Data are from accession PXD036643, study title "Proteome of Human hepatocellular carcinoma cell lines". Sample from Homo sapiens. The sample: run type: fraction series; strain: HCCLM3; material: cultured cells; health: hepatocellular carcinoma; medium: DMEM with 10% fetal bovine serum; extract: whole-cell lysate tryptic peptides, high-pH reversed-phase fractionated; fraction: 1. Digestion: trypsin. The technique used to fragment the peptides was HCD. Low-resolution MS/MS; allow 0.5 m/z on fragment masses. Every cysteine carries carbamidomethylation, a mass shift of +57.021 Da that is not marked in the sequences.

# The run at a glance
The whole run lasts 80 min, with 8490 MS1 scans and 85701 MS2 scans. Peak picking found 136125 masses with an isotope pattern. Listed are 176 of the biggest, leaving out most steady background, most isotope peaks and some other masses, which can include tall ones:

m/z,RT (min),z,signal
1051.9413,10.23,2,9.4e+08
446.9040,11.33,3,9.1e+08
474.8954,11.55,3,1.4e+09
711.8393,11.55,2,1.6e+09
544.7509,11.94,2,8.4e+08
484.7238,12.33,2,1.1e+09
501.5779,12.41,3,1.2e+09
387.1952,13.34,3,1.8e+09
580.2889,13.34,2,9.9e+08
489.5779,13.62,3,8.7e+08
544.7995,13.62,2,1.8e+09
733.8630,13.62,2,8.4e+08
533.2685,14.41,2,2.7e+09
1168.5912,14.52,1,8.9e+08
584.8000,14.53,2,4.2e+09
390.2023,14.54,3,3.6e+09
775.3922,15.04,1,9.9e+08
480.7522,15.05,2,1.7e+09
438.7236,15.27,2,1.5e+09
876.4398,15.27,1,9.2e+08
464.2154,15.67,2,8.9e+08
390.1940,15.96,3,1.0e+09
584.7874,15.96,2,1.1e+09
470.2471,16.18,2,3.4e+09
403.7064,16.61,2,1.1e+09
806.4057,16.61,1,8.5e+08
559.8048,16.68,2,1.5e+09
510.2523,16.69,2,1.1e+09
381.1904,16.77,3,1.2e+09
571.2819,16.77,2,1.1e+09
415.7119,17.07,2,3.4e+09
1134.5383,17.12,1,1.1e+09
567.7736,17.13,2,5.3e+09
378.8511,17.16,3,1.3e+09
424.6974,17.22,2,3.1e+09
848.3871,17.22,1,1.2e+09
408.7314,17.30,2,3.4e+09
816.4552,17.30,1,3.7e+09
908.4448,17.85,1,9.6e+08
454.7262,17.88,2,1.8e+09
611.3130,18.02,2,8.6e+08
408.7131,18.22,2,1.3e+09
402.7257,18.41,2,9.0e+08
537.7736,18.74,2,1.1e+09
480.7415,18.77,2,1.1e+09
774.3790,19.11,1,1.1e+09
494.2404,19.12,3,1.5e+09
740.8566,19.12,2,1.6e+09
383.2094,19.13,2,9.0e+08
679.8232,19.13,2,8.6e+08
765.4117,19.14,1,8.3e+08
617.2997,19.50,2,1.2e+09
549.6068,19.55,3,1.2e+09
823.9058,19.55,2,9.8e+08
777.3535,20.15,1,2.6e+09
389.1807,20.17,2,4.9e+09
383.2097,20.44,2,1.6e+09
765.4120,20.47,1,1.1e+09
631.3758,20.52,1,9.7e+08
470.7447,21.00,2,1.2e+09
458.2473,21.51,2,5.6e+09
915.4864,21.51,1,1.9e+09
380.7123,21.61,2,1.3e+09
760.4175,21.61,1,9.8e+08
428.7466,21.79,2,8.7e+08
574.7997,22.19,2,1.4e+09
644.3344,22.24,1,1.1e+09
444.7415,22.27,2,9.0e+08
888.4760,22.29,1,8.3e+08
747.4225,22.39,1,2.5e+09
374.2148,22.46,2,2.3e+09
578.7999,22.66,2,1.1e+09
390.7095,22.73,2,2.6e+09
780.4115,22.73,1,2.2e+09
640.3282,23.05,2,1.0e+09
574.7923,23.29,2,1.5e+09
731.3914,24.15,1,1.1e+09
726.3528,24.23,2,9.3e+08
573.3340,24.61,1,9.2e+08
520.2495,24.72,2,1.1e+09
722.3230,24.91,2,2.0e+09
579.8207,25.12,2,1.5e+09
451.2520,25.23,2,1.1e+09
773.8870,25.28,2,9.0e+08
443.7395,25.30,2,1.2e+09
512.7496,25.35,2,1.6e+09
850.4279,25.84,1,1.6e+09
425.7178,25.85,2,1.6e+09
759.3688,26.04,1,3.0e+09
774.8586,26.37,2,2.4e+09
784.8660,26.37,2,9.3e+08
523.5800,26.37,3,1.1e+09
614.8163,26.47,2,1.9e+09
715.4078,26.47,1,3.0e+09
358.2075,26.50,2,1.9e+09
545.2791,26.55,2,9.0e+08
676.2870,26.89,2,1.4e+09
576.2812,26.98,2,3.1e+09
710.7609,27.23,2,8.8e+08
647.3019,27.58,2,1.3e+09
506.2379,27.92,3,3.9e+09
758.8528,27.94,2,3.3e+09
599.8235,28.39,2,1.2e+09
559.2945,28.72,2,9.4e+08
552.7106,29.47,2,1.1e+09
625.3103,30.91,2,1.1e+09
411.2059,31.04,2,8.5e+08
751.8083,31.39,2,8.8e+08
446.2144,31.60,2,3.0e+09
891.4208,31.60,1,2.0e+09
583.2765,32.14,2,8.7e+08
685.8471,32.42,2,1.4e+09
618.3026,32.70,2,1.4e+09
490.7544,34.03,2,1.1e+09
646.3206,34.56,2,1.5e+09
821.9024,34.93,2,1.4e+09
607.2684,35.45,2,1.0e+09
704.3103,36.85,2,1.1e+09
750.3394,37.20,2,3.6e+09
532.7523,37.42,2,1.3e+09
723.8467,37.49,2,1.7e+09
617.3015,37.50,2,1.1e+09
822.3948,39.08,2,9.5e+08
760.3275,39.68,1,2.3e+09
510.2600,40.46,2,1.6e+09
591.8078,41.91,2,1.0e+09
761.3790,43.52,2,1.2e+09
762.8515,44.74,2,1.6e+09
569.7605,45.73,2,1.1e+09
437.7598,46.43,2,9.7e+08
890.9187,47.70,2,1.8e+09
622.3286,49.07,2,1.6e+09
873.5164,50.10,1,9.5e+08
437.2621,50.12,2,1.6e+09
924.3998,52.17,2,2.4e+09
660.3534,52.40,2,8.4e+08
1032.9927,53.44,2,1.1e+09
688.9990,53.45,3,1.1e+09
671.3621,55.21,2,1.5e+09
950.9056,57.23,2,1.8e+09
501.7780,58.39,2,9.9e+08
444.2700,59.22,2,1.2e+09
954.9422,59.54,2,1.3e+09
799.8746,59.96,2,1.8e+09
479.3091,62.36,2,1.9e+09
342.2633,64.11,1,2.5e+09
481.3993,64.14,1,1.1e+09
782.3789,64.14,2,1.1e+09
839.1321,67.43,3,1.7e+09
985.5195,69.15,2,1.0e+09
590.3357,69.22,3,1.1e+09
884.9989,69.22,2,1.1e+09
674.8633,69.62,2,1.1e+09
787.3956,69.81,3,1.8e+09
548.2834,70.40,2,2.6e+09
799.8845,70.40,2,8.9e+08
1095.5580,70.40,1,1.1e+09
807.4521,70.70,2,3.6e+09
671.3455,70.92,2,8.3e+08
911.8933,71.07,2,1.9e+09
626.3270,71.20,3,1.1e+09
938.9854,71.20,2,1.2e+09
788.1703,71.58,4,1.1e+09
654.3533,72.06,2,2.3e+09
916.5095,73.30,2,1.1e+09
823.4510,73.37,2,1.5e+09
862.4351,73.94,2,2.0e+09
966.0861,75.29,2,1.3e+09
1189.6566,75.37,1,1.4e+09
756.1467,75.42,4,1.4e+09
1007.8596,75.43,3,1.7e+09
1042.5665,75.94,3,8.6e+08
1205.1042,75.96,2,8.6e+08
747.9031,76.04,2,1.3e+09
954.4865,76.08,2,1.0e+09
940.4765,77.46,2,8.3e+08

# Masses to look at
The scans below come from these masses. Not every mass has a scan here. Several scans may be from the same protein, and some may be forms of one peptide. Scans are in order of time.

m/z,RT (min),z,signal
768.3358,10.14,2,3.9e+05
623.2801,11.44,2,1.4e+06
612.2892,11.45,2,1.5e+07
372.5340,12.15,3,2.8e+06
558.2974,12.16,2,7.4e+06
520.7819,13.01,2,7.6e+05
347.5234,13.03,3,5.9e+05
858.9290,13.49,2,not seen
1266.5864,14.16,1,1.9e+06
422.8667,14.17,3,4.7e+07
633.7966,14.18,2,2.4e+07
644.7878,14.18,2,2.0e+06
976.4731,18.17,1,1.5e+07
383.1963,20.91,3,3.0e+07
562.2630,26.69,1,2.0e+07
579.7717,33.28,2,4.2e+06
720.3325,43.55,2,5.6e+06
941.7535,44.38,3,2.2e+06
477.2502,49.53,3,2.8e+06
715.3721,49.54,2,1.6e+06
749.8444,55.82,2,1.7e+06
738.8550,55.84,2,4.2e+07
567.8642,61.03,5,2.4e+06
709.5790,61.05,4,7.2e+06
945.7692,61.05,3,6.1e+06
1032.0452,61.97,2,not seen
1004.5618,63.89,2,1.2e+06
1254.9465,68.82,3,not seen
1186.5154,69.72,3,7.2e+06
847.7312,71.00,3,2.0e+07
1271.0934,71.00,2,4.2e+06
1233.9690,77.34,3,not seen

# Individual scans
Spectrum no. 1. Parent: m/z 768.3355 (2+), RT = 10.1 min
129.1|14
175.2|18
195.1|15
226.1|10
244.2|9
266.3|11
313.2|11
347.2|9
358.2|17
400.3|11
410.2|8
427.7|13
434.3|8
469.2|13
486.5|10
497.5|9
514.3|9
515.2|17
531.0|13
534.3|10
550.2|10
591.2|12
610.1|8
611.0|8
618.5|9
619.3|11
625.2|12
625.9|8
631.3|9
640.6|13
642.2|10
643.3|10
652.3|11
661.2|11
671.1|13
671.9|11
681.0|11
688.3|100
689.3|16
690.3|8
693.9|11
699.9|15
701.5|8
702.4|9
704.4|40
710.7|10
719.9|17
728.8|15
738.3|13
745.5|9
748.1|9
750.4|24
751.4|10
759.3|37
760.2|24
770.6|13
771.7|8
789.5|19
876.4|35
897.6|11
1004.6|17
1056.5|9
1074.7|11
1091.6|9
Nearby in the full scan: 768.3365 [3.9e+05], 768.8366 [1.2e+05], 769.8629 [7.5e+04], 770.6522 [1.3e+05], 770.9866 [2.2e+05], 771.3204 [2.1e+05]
Candidates:
1) QN[Deamidated]SNSQSTPGSSGQR (0.80)
2) QNSN[Deamidated]SQSTPGSSGQR (0.10)
The site of the modification is ambiguous.
Source protein: Nuclear envelope pore membrane protein POM 121 (POM121, Q96HA1) (or a close relative)
Peak identities (first sequence): [(175.2, "y1"), (534.3, "y5"), (591.2, "y6"), (688.3, "y7"), (789.5, "y8"), (876.4, "y9"), (1004.6, "y10"), (1091.6, "y11"), (704.4, "y14²⁺"), (244.2, "b2"), (226.1, "b2-H2O"), (313.2, "b3-H2O"), (514.3, "b5-H2O"), (515.2, "b5-NH3"), (642.2, "b6-H2O"), (643.3, "b6-NH3"), (759.3, "parent-H2O²⁺"), (689.3, "y7 isotope")]

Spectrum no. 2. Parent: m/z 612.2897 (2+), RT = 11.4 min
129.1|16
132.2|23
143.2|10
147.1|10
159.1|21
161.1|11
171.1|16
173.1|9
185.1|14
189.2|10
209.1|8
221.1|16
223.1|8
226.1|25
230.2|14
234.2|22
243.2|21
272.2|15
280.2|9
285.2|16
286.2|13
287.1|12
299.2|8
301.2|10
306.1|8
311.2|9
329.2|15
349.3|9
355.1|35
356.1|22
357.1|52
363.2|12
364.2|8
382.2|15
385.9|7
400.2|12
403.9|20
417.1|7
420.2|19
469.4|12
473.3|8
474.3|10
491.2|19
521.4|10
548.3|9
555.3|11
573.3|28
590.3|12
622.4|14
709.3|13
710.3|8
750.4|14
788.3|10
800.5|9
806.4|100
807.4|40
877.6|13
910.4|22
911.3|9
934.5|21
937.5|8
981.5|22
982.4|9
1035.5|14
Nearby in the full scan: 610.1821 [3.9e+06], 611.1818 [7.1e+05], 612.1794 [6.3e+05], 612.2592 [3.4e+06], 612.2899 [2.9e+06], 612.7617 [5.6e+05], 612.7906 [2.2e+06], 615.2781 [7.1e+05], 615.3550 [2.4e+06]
Candidates:
1) STTGAPSTTADSK (0.99)
Source protein: E3 ubiquitin-protein ligase HECTD1 (HECTD1, Q9ULT8)
Peak identities: [(147.1, "y1"), (234.2, "y2"), (349.3, "y3"), (420.2, "y4"), (521.4, "y5"), (622.4, "y6"), (709.3, "y7"), (355.1, "y7²⁺"), (806.4, "y8"), (403.9, "y8²⁺"), (877.6, "y9"), (934.5, "y10"), (1035.5, "y11"), (189.2, "b2"), (129.1, "y1-H2O"), (171.1, "b2-H2O"), (272.2, "b3-H2O"), (329.2, "b4-H2O"), (400.2, "b5-H2O"), (161.1, "a2"), (807.4, "y8 isotope")]

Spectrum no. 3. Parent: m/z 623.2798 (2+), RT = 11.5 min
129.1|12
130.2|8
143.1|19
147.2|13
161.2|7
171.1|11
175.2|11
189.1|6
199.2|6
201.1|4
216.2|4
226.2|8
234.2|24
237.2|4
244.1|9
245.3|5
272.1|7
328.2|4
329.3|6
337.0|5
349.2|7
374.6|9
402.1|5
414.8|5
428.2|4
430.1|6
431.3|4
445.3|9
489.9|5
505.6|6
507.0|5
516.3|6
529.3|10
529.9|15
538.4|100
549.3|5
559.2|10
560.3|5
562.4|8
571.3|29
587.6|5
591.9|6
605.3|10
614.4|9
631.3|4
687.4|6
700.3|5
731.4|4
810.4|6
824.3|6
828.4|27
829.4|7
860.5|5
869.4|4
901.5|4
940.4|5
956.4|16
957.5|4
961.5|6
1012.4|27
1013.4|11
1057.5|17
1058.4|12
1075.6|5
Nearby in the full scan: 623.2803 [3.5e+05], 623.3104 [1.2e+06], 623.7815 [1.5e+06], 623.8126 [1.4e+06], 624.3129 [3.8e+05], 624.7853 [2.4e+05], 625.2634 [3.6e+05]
Compared with scan 2, the neutral mass is about 21.98 Da heavier. Recurring here: that scan's b2, y1 and y2. Shifted by that mass, divided by the ion's charge: that scan's y7 to 731.4, y8 to 828.4, y8²⁺ to 414.8, y10 to 956.4, y11 to 1057.5.
Candidates:
1) STTGAPSTTADSK + a sodium ion in place of a proton (+21.982 Da) (site open) (0.90)
Source protein: E3 ubiquitin-protein ligase HECTD1 (HECTD1, Q9ULT8)
Peak identities: [(147.2, "y1"), (234.2, "y2"), (731.4, "y7"), (828.4, "y8"), (414.8, "y8²⁺"), (956.4, "y10"), (1057.5, "y11"), (529.3, "y11²⁺"), (189.1, "b2"), (1012.4, "b11"), (129.1, "y1-H2O"), (216.2, "y2-H2O"), (810.4, "y8-H2O"), (171.1, "b2-H2O"), (272.1, "b3-H2O"), (329.3, "b4-H2O"), (161.2, "a2"), (614.4, "parent-H2O²⁺"), (829.4, "y8 isotope"), (957.5, "y10 isotope"), (1013.4, "b11 isotope"), (1058.4, "y11 isotope")]

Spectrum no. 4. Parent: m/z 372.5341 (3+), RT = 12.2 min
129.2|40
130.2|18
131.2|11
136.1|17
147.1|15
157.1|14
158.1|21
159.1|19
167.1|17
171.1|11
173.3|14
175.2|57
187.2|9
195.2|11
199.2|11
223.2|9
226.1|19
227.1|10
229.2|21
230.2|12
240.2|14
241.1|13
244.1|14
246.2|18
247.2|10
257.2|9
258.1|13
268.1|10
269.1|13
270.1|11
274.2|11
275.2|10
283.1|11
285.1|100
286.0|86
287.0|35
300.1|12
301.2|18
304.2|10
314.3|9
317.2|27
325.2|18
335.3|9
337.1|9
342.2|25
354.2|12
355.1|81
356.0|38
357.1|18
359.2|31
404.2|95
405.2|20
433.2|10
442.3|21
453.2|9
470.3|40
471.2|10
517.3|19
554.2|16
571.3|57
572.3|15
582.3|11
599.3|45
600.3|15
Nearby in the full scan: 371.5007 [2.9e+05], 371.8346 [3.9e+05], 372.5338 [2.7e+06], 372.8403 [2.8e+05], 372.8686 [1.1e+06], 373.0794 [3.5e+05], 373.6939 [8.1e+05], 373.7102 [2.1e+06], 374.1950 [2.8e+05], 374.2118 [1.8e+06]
Candidates:
1) RQGQELSAAR (0.99)
Source protein: UBX domain-containing protein 1 (UBXN1, Q04323)
Peak identities: [(175.2, "y1"), (246.2, "y2"), (317.2, "y3"), (404.2, "y4"), (517.3, "y5"), (285.1, "b2"), (342.2, "b3"), (470.3, "b4"), (599.3, "b5"), (157.1, "y1-H2O"), (158.1, "y1-NH3"), (229.2, "y2-NH3"), (325.2, "b3-NH3"), (453.2, "b4-NH3"), (129.2, "a1"), (257.2, "a2"), (405.2, "y4 isotope"), (600.3, "b5 isotope")]

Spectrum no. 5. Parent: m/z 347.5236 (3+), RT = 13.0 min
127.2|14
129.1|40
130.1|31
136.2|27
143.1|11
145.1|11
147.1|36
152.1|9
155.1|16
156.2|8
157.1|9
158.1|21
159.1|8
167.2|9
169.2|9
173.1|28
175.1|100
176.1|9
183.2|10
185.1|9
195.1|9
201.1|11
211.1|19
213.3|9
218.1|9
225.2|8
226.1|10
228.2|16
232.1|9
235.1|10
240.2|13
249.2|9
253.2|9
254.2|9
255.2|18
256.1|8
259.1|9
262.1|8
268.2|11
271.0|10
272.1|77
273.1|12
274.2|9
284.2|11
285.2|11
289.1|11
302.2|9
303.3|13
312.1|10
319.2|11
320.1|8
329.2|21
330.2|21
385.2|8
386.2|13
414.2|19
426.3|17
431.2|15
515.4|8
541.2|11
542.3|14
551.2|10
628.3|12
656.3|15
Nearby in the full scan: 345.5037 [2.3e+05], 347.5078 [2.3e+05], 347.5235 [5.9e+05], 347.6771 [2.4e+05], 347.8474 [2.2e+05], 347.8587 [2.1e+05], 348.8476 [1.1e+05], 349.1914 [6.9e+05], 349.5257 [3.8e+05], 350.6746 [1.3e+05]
Candidates:
1) ARGEQNIPR (0.99)
Source protein: Chromodomain-helicase-DNA-binding protein 8 (CHD8, Q9HCK8)
Peak identities: [(175.1, "y1"), (272.1, "y2"), (228.2, "b2"), (285.2, "b3"), (143.1, "b3²⁺"), (414.2, "b4"), (542.3, "b5"), (656.3, "b6"), (157.1, "y1-H2O"), (158.1, "y1-NH3"), (254.2, "y2-H2O"), (255.2, "y2-NH3"), (211.1, "b2-NH3"), (268.2, "b3-NH3"), (385.2, "y3 or b7²⁺")]

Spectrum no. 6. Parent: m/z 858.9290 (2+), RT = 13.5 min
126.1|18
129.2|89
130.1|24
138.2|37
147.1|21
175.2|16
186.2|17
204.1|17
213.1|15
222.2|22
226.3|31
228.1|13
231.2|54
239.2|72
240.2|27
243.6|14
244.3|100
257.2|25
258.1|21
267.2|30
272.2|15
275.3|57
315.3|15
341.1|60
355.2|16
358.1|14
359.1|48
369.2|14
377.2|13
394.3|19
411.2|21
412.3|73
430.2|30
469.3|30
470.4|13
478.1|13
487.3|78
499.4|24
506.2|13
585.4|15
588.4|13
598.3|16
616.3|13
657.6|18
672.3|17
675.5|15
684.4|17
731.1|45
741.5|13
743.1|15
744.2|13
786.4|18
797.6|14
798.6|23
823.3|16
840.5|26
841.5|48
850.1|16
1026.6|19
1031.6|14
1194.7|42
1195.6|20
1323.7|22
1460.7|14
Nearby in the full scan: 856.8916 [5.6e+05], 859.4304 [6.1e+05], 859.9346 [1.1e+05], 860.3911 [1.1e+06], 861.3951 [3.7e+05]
Candidates:
1) QKHEYELNSTPDKK (0.99)
Source protein: Protein TASOR (TASOR, Q9UK61)
Peak identities: [(147.1, "y1"), (275.3, "y2"), (487.3, "y4"), (588.4, "y5"), (675.5, "y6"), (1031.6, "y9"), (1194.7, "y10"), (1323.7, "y11"), (1460.7, "y12"), (731.1, "y12²⁺"), (257.2, "b2"), (394.3, "b3"), (129.2, "y1-H2O"), (469.3, "y4-H2O"), (239.2, "b2-H2O"), (377.2, "b3-NH3"), (506.2, "b4-NH3"), (850.1, "parent-H2O²⁺"), (1195.6, "y10 isotope")]

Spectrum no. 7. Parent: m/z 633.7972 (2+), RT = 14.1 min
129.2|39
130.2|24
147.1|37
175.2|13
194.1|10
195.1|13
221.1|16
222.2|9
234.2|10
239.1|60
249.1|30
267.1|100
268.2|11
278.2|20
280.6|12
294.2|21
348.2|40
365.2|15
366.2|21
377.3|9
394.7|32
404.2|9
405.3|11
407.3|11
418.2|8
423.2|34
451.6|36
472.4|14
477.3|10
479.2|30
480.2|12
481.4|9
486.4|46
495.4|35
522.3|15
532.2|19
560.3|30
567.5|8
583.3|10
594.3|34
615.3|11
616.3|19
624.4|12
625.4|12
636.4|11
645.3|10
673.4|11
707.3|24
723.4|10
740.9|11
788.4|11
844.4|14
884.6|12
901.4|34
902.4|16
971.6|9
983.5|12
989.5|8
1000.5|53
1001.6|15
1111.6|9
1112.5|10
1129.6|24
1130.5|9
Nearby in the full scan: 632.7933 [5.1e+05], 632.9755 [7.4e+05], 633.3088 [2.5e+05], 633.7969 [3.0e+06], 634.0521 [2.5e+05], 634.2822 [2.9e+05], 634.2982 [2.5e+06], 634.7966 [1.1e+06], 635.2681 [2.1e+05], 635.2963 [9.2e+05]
Candidates:
1) HEVGHIDNSMK (0.99)
Source protein: Endoplasmic reticulum-Golgi intermediate compartment protein 1 (ERGIC1, Q969X5)
Peak identities: [(147.1, "y1"), (278.2, "y2"), (365.2, "y3"), (479.2, "y4"), (594.3, "y5"), (707.3, "y6"), (844.4, "y7"), (901.4, "y8"), (1000.5, "y9"), (1129.6, "y10"), (267.1, "b2"), (366.2, "b3"), (423.2, "b4"), (560.3, "b5"), (673.4, "b6"), (788.4, "b7"), (394.7, "b7²⁺"), (989.5, "b9"), (495.4, "b9²⁺"), (983.5, "y9-NH3"), (1112.5, "y10-NH3"), (249.1, "b2-H2O"), (348.2, "b3-H2O"), (405.3, "b4-H2O"), (239.1, "a2"), (532.2, "a5"), (645.3, "a6"), (451.6, "y8²⁺ or b8²⁺"), (480.2, "y4 isotope"), (1001.6, "y9 isotope"), (1130.5, "y10 isotope")]

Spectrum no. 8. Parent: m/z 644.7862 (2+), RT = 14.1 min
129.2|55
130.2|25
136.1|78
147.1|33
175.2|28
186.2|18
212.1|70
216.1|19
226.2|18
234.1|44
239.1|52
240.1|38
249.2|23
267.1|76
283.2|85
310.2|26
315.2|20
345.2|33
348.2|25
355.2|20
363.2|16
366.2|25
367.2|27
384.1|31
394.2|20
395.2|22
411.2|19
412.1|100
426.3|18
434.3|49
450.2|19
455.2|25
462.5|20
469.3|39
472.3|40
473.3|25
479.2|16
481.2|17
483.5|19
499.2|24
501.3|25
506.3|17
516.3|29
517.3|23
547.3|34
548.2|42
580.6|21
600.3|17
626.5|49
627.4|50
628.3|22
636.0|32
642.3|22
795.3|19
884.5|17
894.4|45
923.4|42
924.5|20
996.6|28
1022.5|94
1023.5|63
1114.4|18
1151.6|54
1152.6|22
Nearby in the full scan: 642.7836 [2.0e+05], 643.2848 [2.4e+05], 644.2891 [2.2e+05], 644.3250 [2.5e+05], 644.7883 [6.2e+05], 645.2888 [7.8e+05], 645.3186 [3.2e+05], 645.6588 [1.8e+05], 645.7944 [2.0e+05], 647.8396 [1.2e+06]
Against scan 7, this peptide measures about 21.98 Da heavier. The peaks in common include scan 7's b2, b3, y1 and y4. Moved by the same mass, divided by the ion's charge: scan 7's b9²⁺ to 506.3, y8 to 923.4, y9 to 1022.5, y10 to 1151.6.
Candidates:
1) HEVGHIDNSMK plus a sodium ion in place of a proton (+21.982 Da), site not determined (0.90)
Source protein: Endoplasmic reticulum-Golgi intermediate compartment protein 1 (ERGIC1, Q969X5)
Peak identities: [(147.1, "y1"), (479.2, "y4"), (923.4, "y8"), (1022.5, "y9"), (1151.6, "y10"), (267.1, "b2"), (366.2, "b3"), (506.3, "b9²⁺"), (129.2, "y1-H2O"), (249.2, "b2-H2O"), (239.1, "a2"), (395.2, "a4"), (1114.4, "a10"), (348.2, "b3-H2O or y3-NH3"), (636.0, "parent-H2O²⁺"), (924.5, "y8 isotope"), (1023.5, "y9 isotope"), (1152.6, "y10 isotope")]

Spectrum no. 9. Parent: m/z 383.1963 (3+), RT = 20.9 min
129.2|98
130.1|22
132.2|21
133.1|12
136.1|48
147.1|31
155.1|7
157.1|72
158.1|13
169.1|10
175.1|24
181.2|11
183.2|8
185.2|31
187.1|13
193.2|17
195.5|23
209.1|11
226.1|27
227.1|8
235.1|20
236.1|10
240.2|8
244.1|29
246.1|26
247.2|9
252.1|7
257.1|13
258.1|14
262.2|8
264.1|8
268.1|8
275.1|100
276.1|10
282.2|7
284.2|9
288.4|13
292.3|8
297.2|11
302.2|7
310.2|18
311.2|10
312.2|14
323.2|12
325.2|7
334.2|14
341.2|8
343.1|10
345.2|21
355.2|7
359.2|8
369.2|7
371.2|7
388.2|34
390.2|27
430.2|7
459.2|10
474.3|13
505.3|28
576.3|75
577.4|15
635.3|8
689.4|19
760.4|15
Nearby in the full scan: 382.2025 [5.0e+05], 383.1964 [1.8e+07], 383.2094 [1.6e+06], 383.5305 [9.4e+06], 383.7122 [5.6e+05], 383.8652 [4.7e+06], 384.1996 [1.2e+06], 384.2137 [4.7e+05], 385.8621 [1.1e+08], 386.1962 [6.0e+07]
Candidates:
1) NCLALADDKK (0.95)
Source protein: Core histone macro-H2A.1 (MACROH2A1, O75367)
Peak identities: [(147.1, "y1"), (390.2, "y3"), (505.3, "y4"), (576.3, "y5"), (689.4, "y6"), (760.4, "y7"), (388.2, "b3"), (459.2, "b4"), (257.1, "b2-H2O or y2-H2O"), (258.1, "b2-NH3 or y2-NH3"), (275.1, "y2 or b2"), (345.2, "y6²⁺ or y9³⁺"), (577.4, "y5 isotope")]

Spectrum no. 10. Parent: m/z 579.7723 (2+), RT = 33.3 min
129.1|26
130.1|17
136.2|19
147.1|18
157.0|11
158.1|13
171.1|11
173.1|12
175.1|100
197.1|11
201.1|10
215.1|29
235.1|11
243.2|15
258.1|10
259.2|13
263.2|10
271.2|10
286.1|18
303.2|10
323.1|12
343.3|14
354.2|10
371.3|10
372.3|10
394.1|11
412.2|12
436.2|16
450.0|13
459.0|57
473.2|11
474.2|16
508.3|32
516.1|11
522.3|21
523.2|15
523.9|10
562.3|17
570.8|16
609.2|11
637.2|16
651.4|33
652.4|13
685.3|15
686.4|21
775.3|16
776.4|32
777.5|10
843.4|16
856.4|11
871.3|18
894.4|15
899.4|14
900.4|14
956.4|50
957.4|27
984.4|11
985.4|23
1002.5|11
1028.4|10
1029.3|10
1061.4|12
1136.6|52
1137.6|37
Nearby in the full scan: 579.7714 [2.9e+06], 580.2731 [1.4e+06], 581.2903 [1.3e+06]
Candidates: no reliable match

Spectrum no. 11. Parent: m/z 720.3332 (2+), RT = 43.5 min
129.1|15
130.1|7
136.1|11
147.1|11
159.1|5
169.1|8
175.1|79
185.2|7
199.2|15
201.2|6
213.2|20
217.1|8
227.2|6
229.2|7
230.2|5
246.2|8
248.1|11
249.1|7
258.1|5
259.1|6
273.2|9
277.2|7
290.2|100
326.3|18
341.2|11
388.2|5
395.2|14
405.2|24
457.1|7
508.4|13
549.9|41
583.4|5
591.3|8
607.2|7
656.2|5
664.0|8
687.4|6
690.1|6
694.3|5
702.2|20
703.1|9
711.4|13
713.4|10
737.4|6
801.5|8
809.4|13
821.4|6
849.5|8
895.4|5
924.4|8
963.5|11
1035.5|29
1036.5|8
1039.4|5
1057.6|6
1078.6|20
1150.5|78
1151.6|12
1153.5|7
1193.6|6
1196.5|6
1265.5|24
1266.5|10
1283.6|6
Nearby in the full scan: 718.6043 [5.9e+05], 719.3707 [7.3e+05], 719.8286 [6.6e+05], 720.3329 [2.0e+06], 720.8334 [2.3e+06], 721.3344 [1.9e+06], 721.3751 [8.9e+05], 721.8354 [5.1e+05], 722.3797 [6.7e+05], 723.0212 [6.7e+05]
Candidates:
1) ILDSVGIEADDDR and a sodium ion in place of a proton (+21.982 Da), position not fixed by the fragments (0.90)
Source protein: Large ribosomal subunit protein P2 (RPLP2, P05387)
Peak identities: [(175.1, "y1"), (290.2, "y2"), (405.2, "y3"), (591.3, "y5"), (664.0, "y12²⁺"), (227.2, "b2"), (849.5, "b8"), (1035.5, "b10"), (1150.5, "b11"), (1265.5, "b12"), (273.2, "y2-NH3"), (388.2, "y3-NH3"), (1196.5, "y11-NH3"), (199.2, "a2"), (821.4, "a8"), (711.4, "parent-H2O²⁺"), (1036.5, "b10 isotope"), (1151.6, "b11 isotope"), (1266.5, "b12 isotope")]

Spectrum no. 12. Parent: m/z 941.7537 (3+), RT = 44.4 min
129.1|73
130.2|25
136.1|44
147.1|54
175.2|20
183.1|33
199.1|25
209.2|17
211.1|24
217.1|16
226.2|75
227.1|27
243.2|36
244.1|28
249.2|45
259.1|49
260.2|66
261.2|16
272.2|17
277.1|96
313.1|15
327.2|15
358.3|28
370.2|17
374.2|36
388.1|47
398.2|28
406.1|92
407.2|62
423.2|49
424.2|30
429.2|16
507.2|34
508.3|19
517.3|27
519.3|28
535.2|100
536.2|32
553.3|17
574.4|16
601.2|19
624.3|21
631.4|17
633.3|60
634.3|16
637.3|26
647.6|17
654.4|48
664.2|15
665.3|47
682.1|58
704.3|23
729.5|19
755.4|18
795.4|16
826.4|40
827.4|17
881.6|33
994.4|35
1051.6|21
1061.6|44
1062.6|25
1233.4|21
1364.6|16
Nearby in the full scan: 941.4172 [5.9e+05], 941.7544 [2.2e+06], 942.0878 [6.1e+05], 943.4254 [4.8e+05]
Candidates:
1) DTNKDEEECNEPKGDPEMAPIYLK via the M+1 peak (0.99)
Source protein: E3 ubiquitin-protein ligase HECTD1 (HECTD1, Q9ULT8)
Peak identities: [(147.1, "y1"), (260.2, "y2"), (423.2, "y3"), (633.3, "y5"), (704.3, "y6"), (1061.6, "y9"), (1233.4, "y11"), (664.2, "y17³⁺"), (217.1, "b2"), (1364.6, "b11"), (795.4, "b13²⁺"), (881.6, "b15²⁺"), (994.4, "b17²⁺"), (129.1, "y1-H2O"), (519.3, "y4-NH3"), (199.1, "b2-H2O"), (313.1, "b3-H2O"), (1051.6, "y18-H2O²⁺ or b18-NH3²⁺"), (136.1, "imm Y"), (634.3, "y5 isotope"), (1062.6, "y9 isotope")]

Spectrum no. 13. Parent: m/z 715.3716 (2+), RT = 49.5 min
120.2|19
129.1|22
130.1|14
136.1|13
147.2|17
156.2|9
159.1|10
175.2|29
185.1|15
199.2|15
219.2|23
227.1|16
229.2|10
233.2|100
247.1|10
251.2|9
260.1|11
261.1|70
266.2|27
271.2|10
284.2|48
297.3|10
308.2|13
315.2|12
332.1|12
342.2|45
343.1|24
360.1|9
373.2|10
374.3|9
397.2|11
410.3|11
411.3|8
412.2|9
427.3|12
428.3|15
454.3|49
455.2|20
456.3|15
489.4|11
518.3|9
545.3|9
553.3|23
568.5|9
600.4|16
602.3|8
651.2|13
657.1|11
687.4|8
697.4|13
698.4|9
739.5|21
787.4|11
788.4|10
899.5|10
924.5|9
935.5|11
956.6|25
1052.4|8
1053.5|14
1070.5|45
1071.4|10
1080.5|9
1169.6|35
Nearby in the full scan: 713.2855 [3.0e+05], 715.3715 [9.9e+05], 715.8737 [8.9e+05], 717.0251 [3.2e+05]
Candidates:
1) IFVNGCWVGIHK (0.99)
Source protein: DNA-directed RNA polymerase II subunit RPB2 (POLR2B, P30876)
Peak identities: [(147.2, "y1"), (284.2, "y2"), (397.2, "y3"), (454.3, "y4"), (553.3, "y5"), (739.5, "y6"), (899.5, "y7"), (956.6, "y8"), (1070.5, "y9"), (1169.6, "y10"), (261.1, "b2"), (360.1, "b3"), (129.1, "y1-H2O"), (266.2, "y2-H2O"), (1053.5, "y9-NH3"), (342.2, "b3-H2O"), (233.2, "a2"), (332.1, "a3"), (120.2, "imm F"), (159.1, "imm W"), (455.2, "y4 isotope"), (1071.4, "y9 isotope")]

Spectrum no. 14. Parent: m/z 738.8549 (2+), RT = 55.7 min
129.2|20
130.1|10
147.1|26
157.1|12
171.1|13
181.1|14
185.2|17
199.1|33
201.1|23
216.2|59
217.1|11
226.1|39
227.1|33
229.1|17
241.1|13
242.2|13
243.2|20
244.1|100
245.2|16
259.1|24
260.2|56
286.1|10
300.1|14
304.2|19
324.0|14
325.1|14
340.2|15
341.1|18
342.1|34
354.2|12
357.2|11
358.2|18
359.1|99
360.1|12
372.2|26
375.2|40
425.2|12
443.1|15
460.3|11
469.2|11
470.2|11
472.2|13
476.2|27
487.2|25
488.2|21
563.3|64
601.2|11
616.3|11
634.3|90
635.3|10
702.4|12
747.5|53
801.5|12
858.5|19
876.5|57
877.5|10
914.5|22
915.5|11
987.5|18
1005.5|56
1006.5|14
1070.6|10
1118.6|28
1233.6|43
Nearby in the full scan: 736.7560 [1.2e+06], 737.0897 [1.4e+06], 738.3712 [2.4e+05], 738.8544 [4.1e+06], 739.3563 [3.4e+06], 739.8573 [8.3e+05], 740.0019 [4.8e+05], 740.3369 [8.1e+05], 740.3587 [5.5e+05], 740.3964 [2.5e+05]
Candidates:
1) NEDLEEIASTDLK (0.99)
Source protein: Immunoglobulin-binding protein 1 (IGBP1, P78318)
Peak identities: [(147.1, "y1"), (260.2, "y2"), (375.2, "y3"), (476.2, "y4"), (563.3, "y5"), (634.3, "y6"), (747.5, "y7"), (876.5, "y8"), (1005.5, "y9"), (1118.6, "y10"), (1233.6, "y11"), (244.1, "b2"), (359.1, "b3"), (472.2, "b4"), (601.2, "b5"), (914.5, "b8"), (129.2, "y1-H2O"), (243.2, "y2-NH3"), (357.2, "y3-H2O"), (358.2, "y3-NH3"), (616.3, "y6-H2O"), (858.5, "y8-H2O"), (987.5, "y9-H2O"), (226.1, "b2-H2O"), (341.1, "b3-H2O"), (342.1, "b3-NH3"), (216.2, "a2"), (360.1, "b3 isotope"), (635.3, "y6 isotope"), (877.5, "y8 isotope"), (915.5, "b8 isotope"), (1006.5, "y9 isotope")]

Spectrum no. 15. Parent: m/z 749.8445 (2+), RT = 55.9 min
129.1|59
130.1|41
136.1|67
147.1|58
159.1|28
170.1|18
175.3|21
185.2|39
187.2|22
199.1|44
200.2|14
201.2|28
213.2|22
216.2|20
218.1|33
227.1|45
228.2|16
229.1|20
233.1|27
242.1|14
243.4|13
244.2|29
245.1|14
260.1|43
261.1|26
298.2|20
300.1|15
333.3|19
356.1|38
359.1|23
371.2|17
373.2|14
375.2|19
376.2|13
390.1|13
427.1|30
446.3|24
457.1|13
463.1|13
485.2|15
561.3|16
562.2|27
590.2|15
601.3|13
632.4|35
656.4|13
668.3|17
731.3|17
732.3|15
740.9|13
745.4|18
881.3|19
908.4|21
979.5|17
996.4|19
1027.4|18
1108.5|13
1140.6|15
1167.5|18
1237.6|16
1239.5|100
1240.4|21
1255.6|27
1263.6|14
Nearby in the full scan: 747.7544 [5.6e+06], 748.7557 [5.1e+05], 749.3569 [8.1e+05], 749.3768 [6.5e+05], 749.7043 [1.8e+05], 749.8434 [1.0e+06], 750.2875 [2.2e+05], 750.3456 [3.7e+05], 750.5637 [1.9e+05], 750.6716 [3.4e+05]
Relative to scan 14, the neutral mass is about 21.98 Da heavier. Shared peaks include that scan's b2, b3, b5, y1, y2 and y3. Moved by the same mass: that scan's y9 to 1027.4, y10 to 1140.6, y11 to 1255.6.
Candidates:
1) NEDLEEIASTDLK, carrying a sodium ion in place of a proton (+21.982 Da) at an undetermined site (0.90)
Source protein: Immunoglobulin-binding protein 1 (IGBP1, P78318)
Peak identities: [(147.1, "y1"), (260.1, "y2"), (375.2, "y3"), (1027.4, "y9"), (1140.6, "y10"), (1255.6, "y11"), (244.2, "b2"), (359.1, "b3"), (601.3, "b5"), (1239.5, "b11"), (129.1, "y1-H2O"), (242.1, "y2-H2O"), (1237.6, "y11-H2O"), (227.1, "b2-NH3"), (216.2, "a2"), (740.9, "parent-H2O²⁺"), (1240.4, "b11 isotope")]

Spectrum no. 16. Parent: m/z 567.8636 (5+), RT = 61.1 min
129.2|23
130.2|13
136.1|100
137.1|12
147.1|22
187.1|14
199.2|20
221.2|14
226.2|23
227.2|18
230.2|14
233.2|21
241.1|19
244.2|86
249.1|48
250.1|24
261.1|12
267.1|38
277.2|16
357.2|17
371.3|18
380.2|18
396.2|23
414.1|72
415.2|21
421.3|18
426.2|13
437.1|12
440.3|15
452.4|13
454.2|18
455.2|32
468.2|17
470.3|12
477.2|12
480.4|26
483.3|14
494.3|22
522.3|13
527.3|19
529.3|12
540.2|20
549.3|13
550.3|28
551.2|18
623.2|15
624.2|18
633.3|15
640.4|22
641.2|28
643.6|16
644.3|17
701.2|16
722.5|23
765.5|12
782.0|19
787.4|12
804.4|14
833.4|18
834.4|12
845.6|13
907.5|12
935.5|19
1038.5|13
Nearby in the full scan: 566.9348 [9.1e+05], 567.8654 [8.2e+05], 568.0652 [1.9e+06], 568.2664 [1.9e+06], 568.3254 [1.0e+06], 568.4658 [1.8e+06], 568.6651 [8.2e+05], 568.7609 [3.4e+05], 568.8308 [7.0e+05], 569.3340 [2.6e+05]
Candidates:
1) EHFINYLTQCHCYHVAEFELPK (0.99)
Source protein: Immunoglobulin-binding protein 1 (IGBP1, P78318)
Peak identities: [(147.1, "y1"), (244.2, "y2"), (357.2, "y3"), (633.3, "y5"), (833.4, "y7"), (765.5, "y12²⁺"), (845.6, "y13²⁺"), (267.1, "b2"), (414.1, "b3"), (527.3, "b4"), (804.4, "b6"), (722.5, "b11²⁺"), (468.2, "y4-H2O"), (249.1, "b2-H2O"), (396.2, "b3-H2O"), (623.2, "b5-H2O"), (624.2, "b5-NH3"), (136.1, "imm Y"), (415.2, "b3 isotope"), (834.4, "y7 isotope")]

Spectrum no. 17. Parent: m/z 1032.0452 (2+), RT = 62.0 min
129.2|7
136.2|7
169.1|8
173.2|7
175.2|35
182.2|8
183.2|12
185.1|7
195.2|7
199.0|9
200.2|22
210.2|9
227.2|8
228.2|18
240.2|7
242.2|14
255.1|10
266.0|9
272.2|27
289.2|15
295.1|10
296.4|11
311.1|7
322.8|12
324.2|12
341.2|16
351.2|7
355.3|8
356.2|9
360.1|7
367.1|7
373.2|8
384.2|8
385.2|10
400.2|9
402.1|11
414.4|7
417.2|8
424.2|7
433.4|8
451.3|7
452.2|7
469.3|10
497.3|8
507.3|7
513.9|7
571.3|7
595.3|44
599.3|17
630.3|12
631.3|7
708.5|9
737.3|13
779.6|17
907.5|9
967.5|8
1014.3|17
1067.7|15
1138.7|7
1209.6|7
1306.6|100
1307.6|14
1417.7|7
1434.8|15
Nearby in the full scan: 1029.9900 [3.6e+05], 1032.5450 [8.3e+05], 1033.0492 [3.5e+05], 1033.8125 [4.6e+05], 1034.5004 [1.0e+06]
Candidates:
1) QVLQCQPAACQALPLLPR (0.99)
Source protein: Leucine-rich repeat-containing protein 14 (LRRC14, Q15048)
Peak identities: [(175.2, "y1"), (272.2, "y2"), (385.2, "y3"), (595.3, "y5"), (708.5, "y6"), (779.6, "y7"), (1067.7, "y9"), (1138.7, "y10"), (1209.6, "y11"), (1306.6, "y12"), (1434.8, "y13"), (228.2, "b2"), (341.2, "b3"), (469.3, "b4"), (255.1, "y2-NH3"), (210.2, "b2-H2O"), (324.2, "b3-NH3"), (451.3, "b4-H2O"), (452.2, "b4-NH3"), (907.5, "b8-H2O"), (200.2, "a2"), (1307.6, "y12 isotope")]

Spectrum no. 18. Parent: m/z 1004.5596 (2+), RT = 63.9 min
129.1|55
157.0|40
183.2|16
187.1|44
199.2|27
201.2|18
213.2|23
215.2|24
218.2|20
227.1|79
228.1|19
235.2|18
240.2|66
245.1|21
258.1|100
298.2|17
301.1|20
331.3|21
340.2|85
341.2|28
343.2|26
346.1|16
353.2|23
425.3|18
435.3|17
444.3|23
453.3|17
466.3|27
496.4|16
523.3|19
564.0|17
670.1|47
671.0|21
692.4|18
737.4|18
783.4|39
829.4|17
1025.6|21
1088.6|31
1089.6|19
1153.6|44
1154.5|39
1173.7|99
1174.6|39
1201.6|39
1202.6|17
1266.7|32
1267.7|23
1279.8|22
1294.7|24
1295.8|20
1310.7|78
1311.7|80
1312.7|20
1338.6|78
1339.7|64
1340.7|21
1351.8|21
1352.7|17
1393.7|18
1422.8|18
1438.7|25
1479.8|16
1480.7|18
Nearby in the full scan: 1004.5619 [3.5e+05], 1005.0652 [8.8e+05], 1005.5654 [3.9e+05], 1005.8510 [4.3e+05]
Candidates: no peptide assigned

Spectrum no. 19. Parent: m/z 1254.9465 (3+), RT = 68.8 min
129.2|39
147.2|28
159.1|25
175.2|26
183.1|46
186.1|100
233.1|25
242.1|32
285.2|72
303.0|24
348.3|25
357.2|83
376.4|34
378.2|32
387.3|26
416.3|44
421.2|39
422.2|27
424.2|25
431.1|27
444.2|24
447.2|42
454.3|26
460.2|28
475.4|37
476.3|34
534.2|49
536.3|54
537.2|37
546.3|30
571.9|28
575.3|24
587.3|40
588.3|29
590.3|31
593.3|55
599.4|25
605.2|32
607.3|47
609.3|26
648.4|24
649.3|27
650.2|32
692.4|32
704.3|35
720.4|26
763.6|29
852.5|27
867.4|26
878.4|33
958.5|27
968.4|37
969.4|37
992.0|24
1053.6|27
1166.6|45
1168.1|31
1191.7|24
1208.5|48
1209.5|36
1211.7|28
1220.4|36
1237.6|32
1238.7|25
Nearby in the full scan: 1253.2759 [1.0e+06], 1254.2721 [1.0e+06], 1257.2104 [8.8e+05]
Candidates:
1) ANVMSSQLHSLTHFSDISALTGGTVHLDEDQNPIK (0.90)
Source protein: Neuroguidin (NGDN, Q8NEJ9)
Peak identities: [(147.2, "y1"), (357.2, "y3"), (599.4, "y5"), (958.5, "y8"), (536.3, "y9²⁺"), (1208.5, "y10"), (186.1, "b2"), (285.2, "b3"), (416.3, "b4"), (590.3, "b6"), (968.4, "b9"), (878.4, "b16²⁺"), (852.5, "b25³⁺"), (129.2, "y1-H2O"), (454.3, "y4-NH3"), (1191.7, "y10-NH3"), (1209.5, "y10 isotope")]

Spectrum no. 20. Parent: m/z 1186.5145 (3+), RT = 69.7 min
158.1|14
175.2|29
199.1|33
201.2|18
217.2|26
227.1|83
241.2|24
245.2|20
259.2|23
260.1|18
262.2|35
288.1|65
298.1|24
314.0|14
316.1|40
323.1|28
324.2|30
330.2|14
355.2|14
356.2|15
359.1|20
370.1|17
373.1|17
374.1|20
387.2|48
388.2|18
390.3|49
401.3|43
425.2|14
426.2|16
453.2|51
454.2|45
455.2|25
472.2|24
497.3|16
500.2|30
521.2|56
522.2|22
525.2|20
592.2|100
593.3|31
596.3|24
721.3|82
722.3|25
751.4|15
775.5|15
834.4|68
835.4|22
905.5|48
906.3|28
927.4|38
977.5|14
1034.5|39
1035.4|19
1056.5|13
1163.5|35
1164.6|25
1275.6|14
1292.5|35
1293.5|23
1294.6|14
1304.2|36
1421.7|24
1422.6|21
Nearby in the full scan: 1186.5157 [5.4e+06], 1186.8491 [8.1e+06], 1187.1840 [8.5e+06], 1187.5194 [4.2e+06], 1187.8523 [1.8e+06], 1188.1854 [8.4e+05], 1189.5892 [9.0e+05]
Candidates:
1) VTDALPEPEPPGAMAASEDEEEEEEALEAMQSR (0.99)
Source protein: Charged multivesicular body protein 3 (CHMP3, Q9Y3E7)
Peak identities: [(175.2, "y1"), (262.2, "y2"), (390.3, "y3"), (521.2, "y4"), (592.2, "y5"), (721.3, "y6"), (834.4, "y7"), (905.5, "y8"), (453.2, "y8²⁺"), (1034.5, "y9"), (1163.5, "y10"), (1292.5, "y11"), (1421.7, "y12"), (201.2, "b2"), (316.1, "b3"), (387.2, "b4"), (500.2, "b5"), (525.2, "b10²⁺"), (158.1, "y1-NH3"), (245.2, "y2-NH3"), (373.1, "y3-NH3"), (298.1, "b3-H2O"), (288.1, "a3"), (472.2, "a5"), (388.2, "b4 isotope"), (522.2, "y4 isotope"), (593.3, "y5 isotope"), (722.3, "y6 isotope"), (835.4, "y7 isotope"), (906.3, "y8 isotope"), (1035.4, "y9 isotope"), (1164.6, "y10 isotope"), (1293.5, "y11 isotope"), (1422.6, "y12 isotope")]

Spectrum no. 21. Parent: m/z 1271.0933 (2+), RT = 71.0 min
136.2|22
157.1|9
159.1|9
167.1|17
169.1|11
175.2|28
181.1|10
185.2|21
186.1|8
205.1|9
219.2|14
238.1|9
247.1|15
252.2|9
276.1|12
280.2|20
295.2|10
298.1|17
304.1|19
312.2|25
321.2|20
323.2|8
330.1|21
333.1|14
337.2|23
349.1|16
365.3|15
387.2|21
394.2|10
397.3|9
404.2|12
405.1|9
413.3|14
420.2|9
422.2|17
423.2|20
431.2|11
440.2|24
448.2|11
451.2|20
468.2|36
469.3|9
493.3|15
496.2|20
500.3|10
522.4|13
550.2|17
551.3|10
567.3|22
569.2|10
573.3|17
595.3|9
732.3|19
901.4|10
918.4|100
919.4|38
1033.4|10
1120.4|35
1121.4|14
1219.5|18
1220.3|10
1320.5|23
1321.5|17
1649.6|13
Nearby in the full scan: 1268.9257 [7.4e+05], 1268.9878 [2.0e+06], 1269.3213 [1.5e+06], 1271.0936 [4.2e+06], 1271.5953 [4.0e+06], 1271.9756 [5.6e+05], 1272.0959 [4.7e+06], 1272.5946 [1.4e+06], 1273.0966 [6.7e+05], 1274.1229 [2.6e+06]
Candidates:
1) VFGAGYPSLPTMTVSDWYEQHR (0.99)
Source protein: Immunoglobulin-binding protein 1 (IGBP1, P78318)
Peak identities: [(175.2, "y1"), (312.2, "y2"), (440.2, "y3"), (569.2, "y4"), (732.3, "y5"), (918.4, "y6"), (1033.4, "y7"), (1120.4, "y8"), (1219.5, "y9"), (1320.5, "y10"), (1649.6, "y13"), (247.1, "b2"), (304.1, "b3"), (595.3, "b6"), (157.1, "y1-H2O"), (295.2, "y2-NH3"), (422.2, "y3-H2O"), (423.2, "y3-NH3"), (901.4, "y6-NH3"), (219.2, "a2"), (276.1, "a3"), (404.2, "a5"), (567.3, "a6"), (136.2, "imm Y"), (159.1, "imm W"), (919.4, "y6 isotope"), (1121.4, "y8 isotope"), (1220.3, "y9 isotope"), (1321.5, "y10 isotope")]

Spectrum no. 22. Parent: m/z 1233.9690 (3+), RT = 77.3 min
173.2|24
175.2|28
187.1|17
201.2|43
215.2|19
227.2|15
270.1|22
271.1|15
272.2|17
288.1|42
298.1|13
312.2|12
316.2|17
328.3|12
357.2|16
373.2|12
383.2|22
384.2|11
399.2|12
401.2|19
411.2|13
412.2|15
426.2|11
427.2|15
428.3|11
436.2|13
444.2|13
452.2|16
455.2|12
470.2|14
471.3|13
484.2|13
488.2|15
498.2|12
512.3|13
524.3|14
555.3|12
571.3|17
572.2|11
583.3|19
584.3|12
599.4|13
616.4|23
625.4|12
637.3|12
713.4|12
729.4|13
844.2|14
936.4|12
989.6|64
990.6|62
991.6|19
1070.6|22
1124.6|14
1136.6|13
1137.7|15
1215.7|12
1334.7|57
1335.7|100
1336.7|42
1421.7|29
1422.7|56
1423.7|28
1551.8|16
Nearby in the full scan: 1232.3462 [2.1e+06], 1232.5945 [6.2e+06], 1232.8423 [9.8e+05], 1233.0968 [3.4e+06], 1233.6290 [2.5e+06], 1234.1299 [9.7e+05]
Candidates:
1) TLLEGPDPAELLLMGSYLGKPGPPQPAAAPEGQDLR via the M+1 peak (0.35)
2) ATWTDAESKQPSQPLPDLADHLSAQATALARPRR via the M+1 peak (0.05)
3) another sequence or form (0.60)
Source protein: Nuclear envelope pore membrane protein POM 121 (POM121, Q96HA1), if the peptide is right
Peak identities (first sequence): [(175.2, "y1"), (288.1, "y2"), (1124.6, "y11"), (215.2, "b2"), (328.3, "b3"), (1136.6, "b11"), (571.3, "y5-NH3"), (187.1, "a2"), (1334.7, "a13")]

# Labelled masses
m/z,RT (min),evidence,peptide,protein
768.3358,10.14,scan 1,QN[Deamidated]SNSQSTPGSSGQR (site uncertain),POM121 (or a close relative)
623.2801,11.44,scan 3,STTGAPSTTADSK + a sodium ion in place of a proton (+21.982 Da) (site open),HECTD1
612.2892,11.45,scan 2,STTGAPSTTADSK,HECTD1
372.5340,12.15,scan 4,RQGQELSAAR,UBXN1
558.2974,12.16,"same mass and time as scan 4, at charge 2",RQGQELSAAR,UBXN1
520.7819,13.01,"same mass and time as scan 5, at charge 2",ARGEQNIPR,CHD8
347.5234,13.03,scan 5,ARGEQNIPR,CHD8
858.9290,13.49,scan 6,QKHEYELNSTPDKK,TASOR
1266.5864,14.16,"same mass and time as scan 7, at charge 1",HEVGHIDNSMK,ERGIC1
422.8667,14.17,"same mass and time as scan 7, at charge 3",HEVGHIDNSMK,ERGIC1
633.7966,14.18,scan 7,HEVGHIDNSMK,ERGIC1
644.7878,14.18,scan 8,"HEVGHIDNSMK, carrying a sodium ion in place of a proton (+21.982 Da) at an undetermined site",ERGIC1
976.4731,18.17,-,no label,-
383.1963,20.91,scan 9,NCLALADDKK,MACROH2A1
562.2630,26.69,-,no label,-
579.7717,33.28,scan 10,no label,-
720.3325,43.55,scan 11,ILDSVGIEADDDR + a sodium ion in place of a proton (+21.982 Da) (site open),RPLP2
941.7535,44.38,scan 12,DTNKDEEECNEPKGDPEMAPIYLK via the M+1 peak,HECTD1
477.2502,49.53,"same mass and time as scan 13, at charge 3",IFVNGCWVGIHK,POLR2B
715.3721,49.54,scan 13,IFVNGCWVGIHK,POLR2B
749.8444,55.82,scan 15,NEDLEEIASTDLK + a sodium ion in place of a proton (+21.982 Da) (site open),IGBP1
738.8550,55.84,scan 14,NEDLEEIASTDLK,IGBP1
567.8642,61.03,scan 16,EHFINYLTQCHCYHVAEFELPK,IGBP1
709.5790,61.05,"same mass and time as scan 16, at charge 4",EHFINYLTQCHCYHVAEFELPK,IGBP1
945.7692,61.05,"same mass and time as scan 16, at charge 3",EHFINYLTQCHCYHVAEFELPK,IGBP1
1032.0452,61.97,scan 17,QVLQCQPAACQALPLLPR,LRRC14
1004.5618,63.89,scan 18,no label,-
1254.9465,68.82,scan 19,ANVMSSQLHSLTHFSDISALTGGTVHLDEDQNPIK,NGDN
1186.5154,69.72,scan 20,VTDALPEPEPPGAMAASEDEEEEEEALEAMQSR,CHMP3
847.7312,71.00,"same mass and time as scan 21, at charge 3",VFGAGYPSLPTMTVSDWYEQHR,IGBP1
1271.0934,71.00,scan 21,VFGAGYPSLPTMTVSDWYEQHR,IGBP1
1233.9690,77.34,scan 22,TLLEGPDPAELLLMGSYLGKPGPPQPAAAPEGQDLR via the M+1 peak (only a guess),"POM121, if the peptide is right"

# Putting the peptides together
- Scans 2, 3 and 12: 2 peptides of E3 ubiquitin-protein ligase HECTD1 (HECTD1, Q9ULT8). These scans cover residues 259-271 and 499-522 of its 2610 residues.
- Scans 14, 15, 16 and 21: 3 peptides of Immunoglobulin-binding protein 1 (IGBP1, P78318). These scans cover residues 65-77, 107-128 and 254-275 of its 339 residues.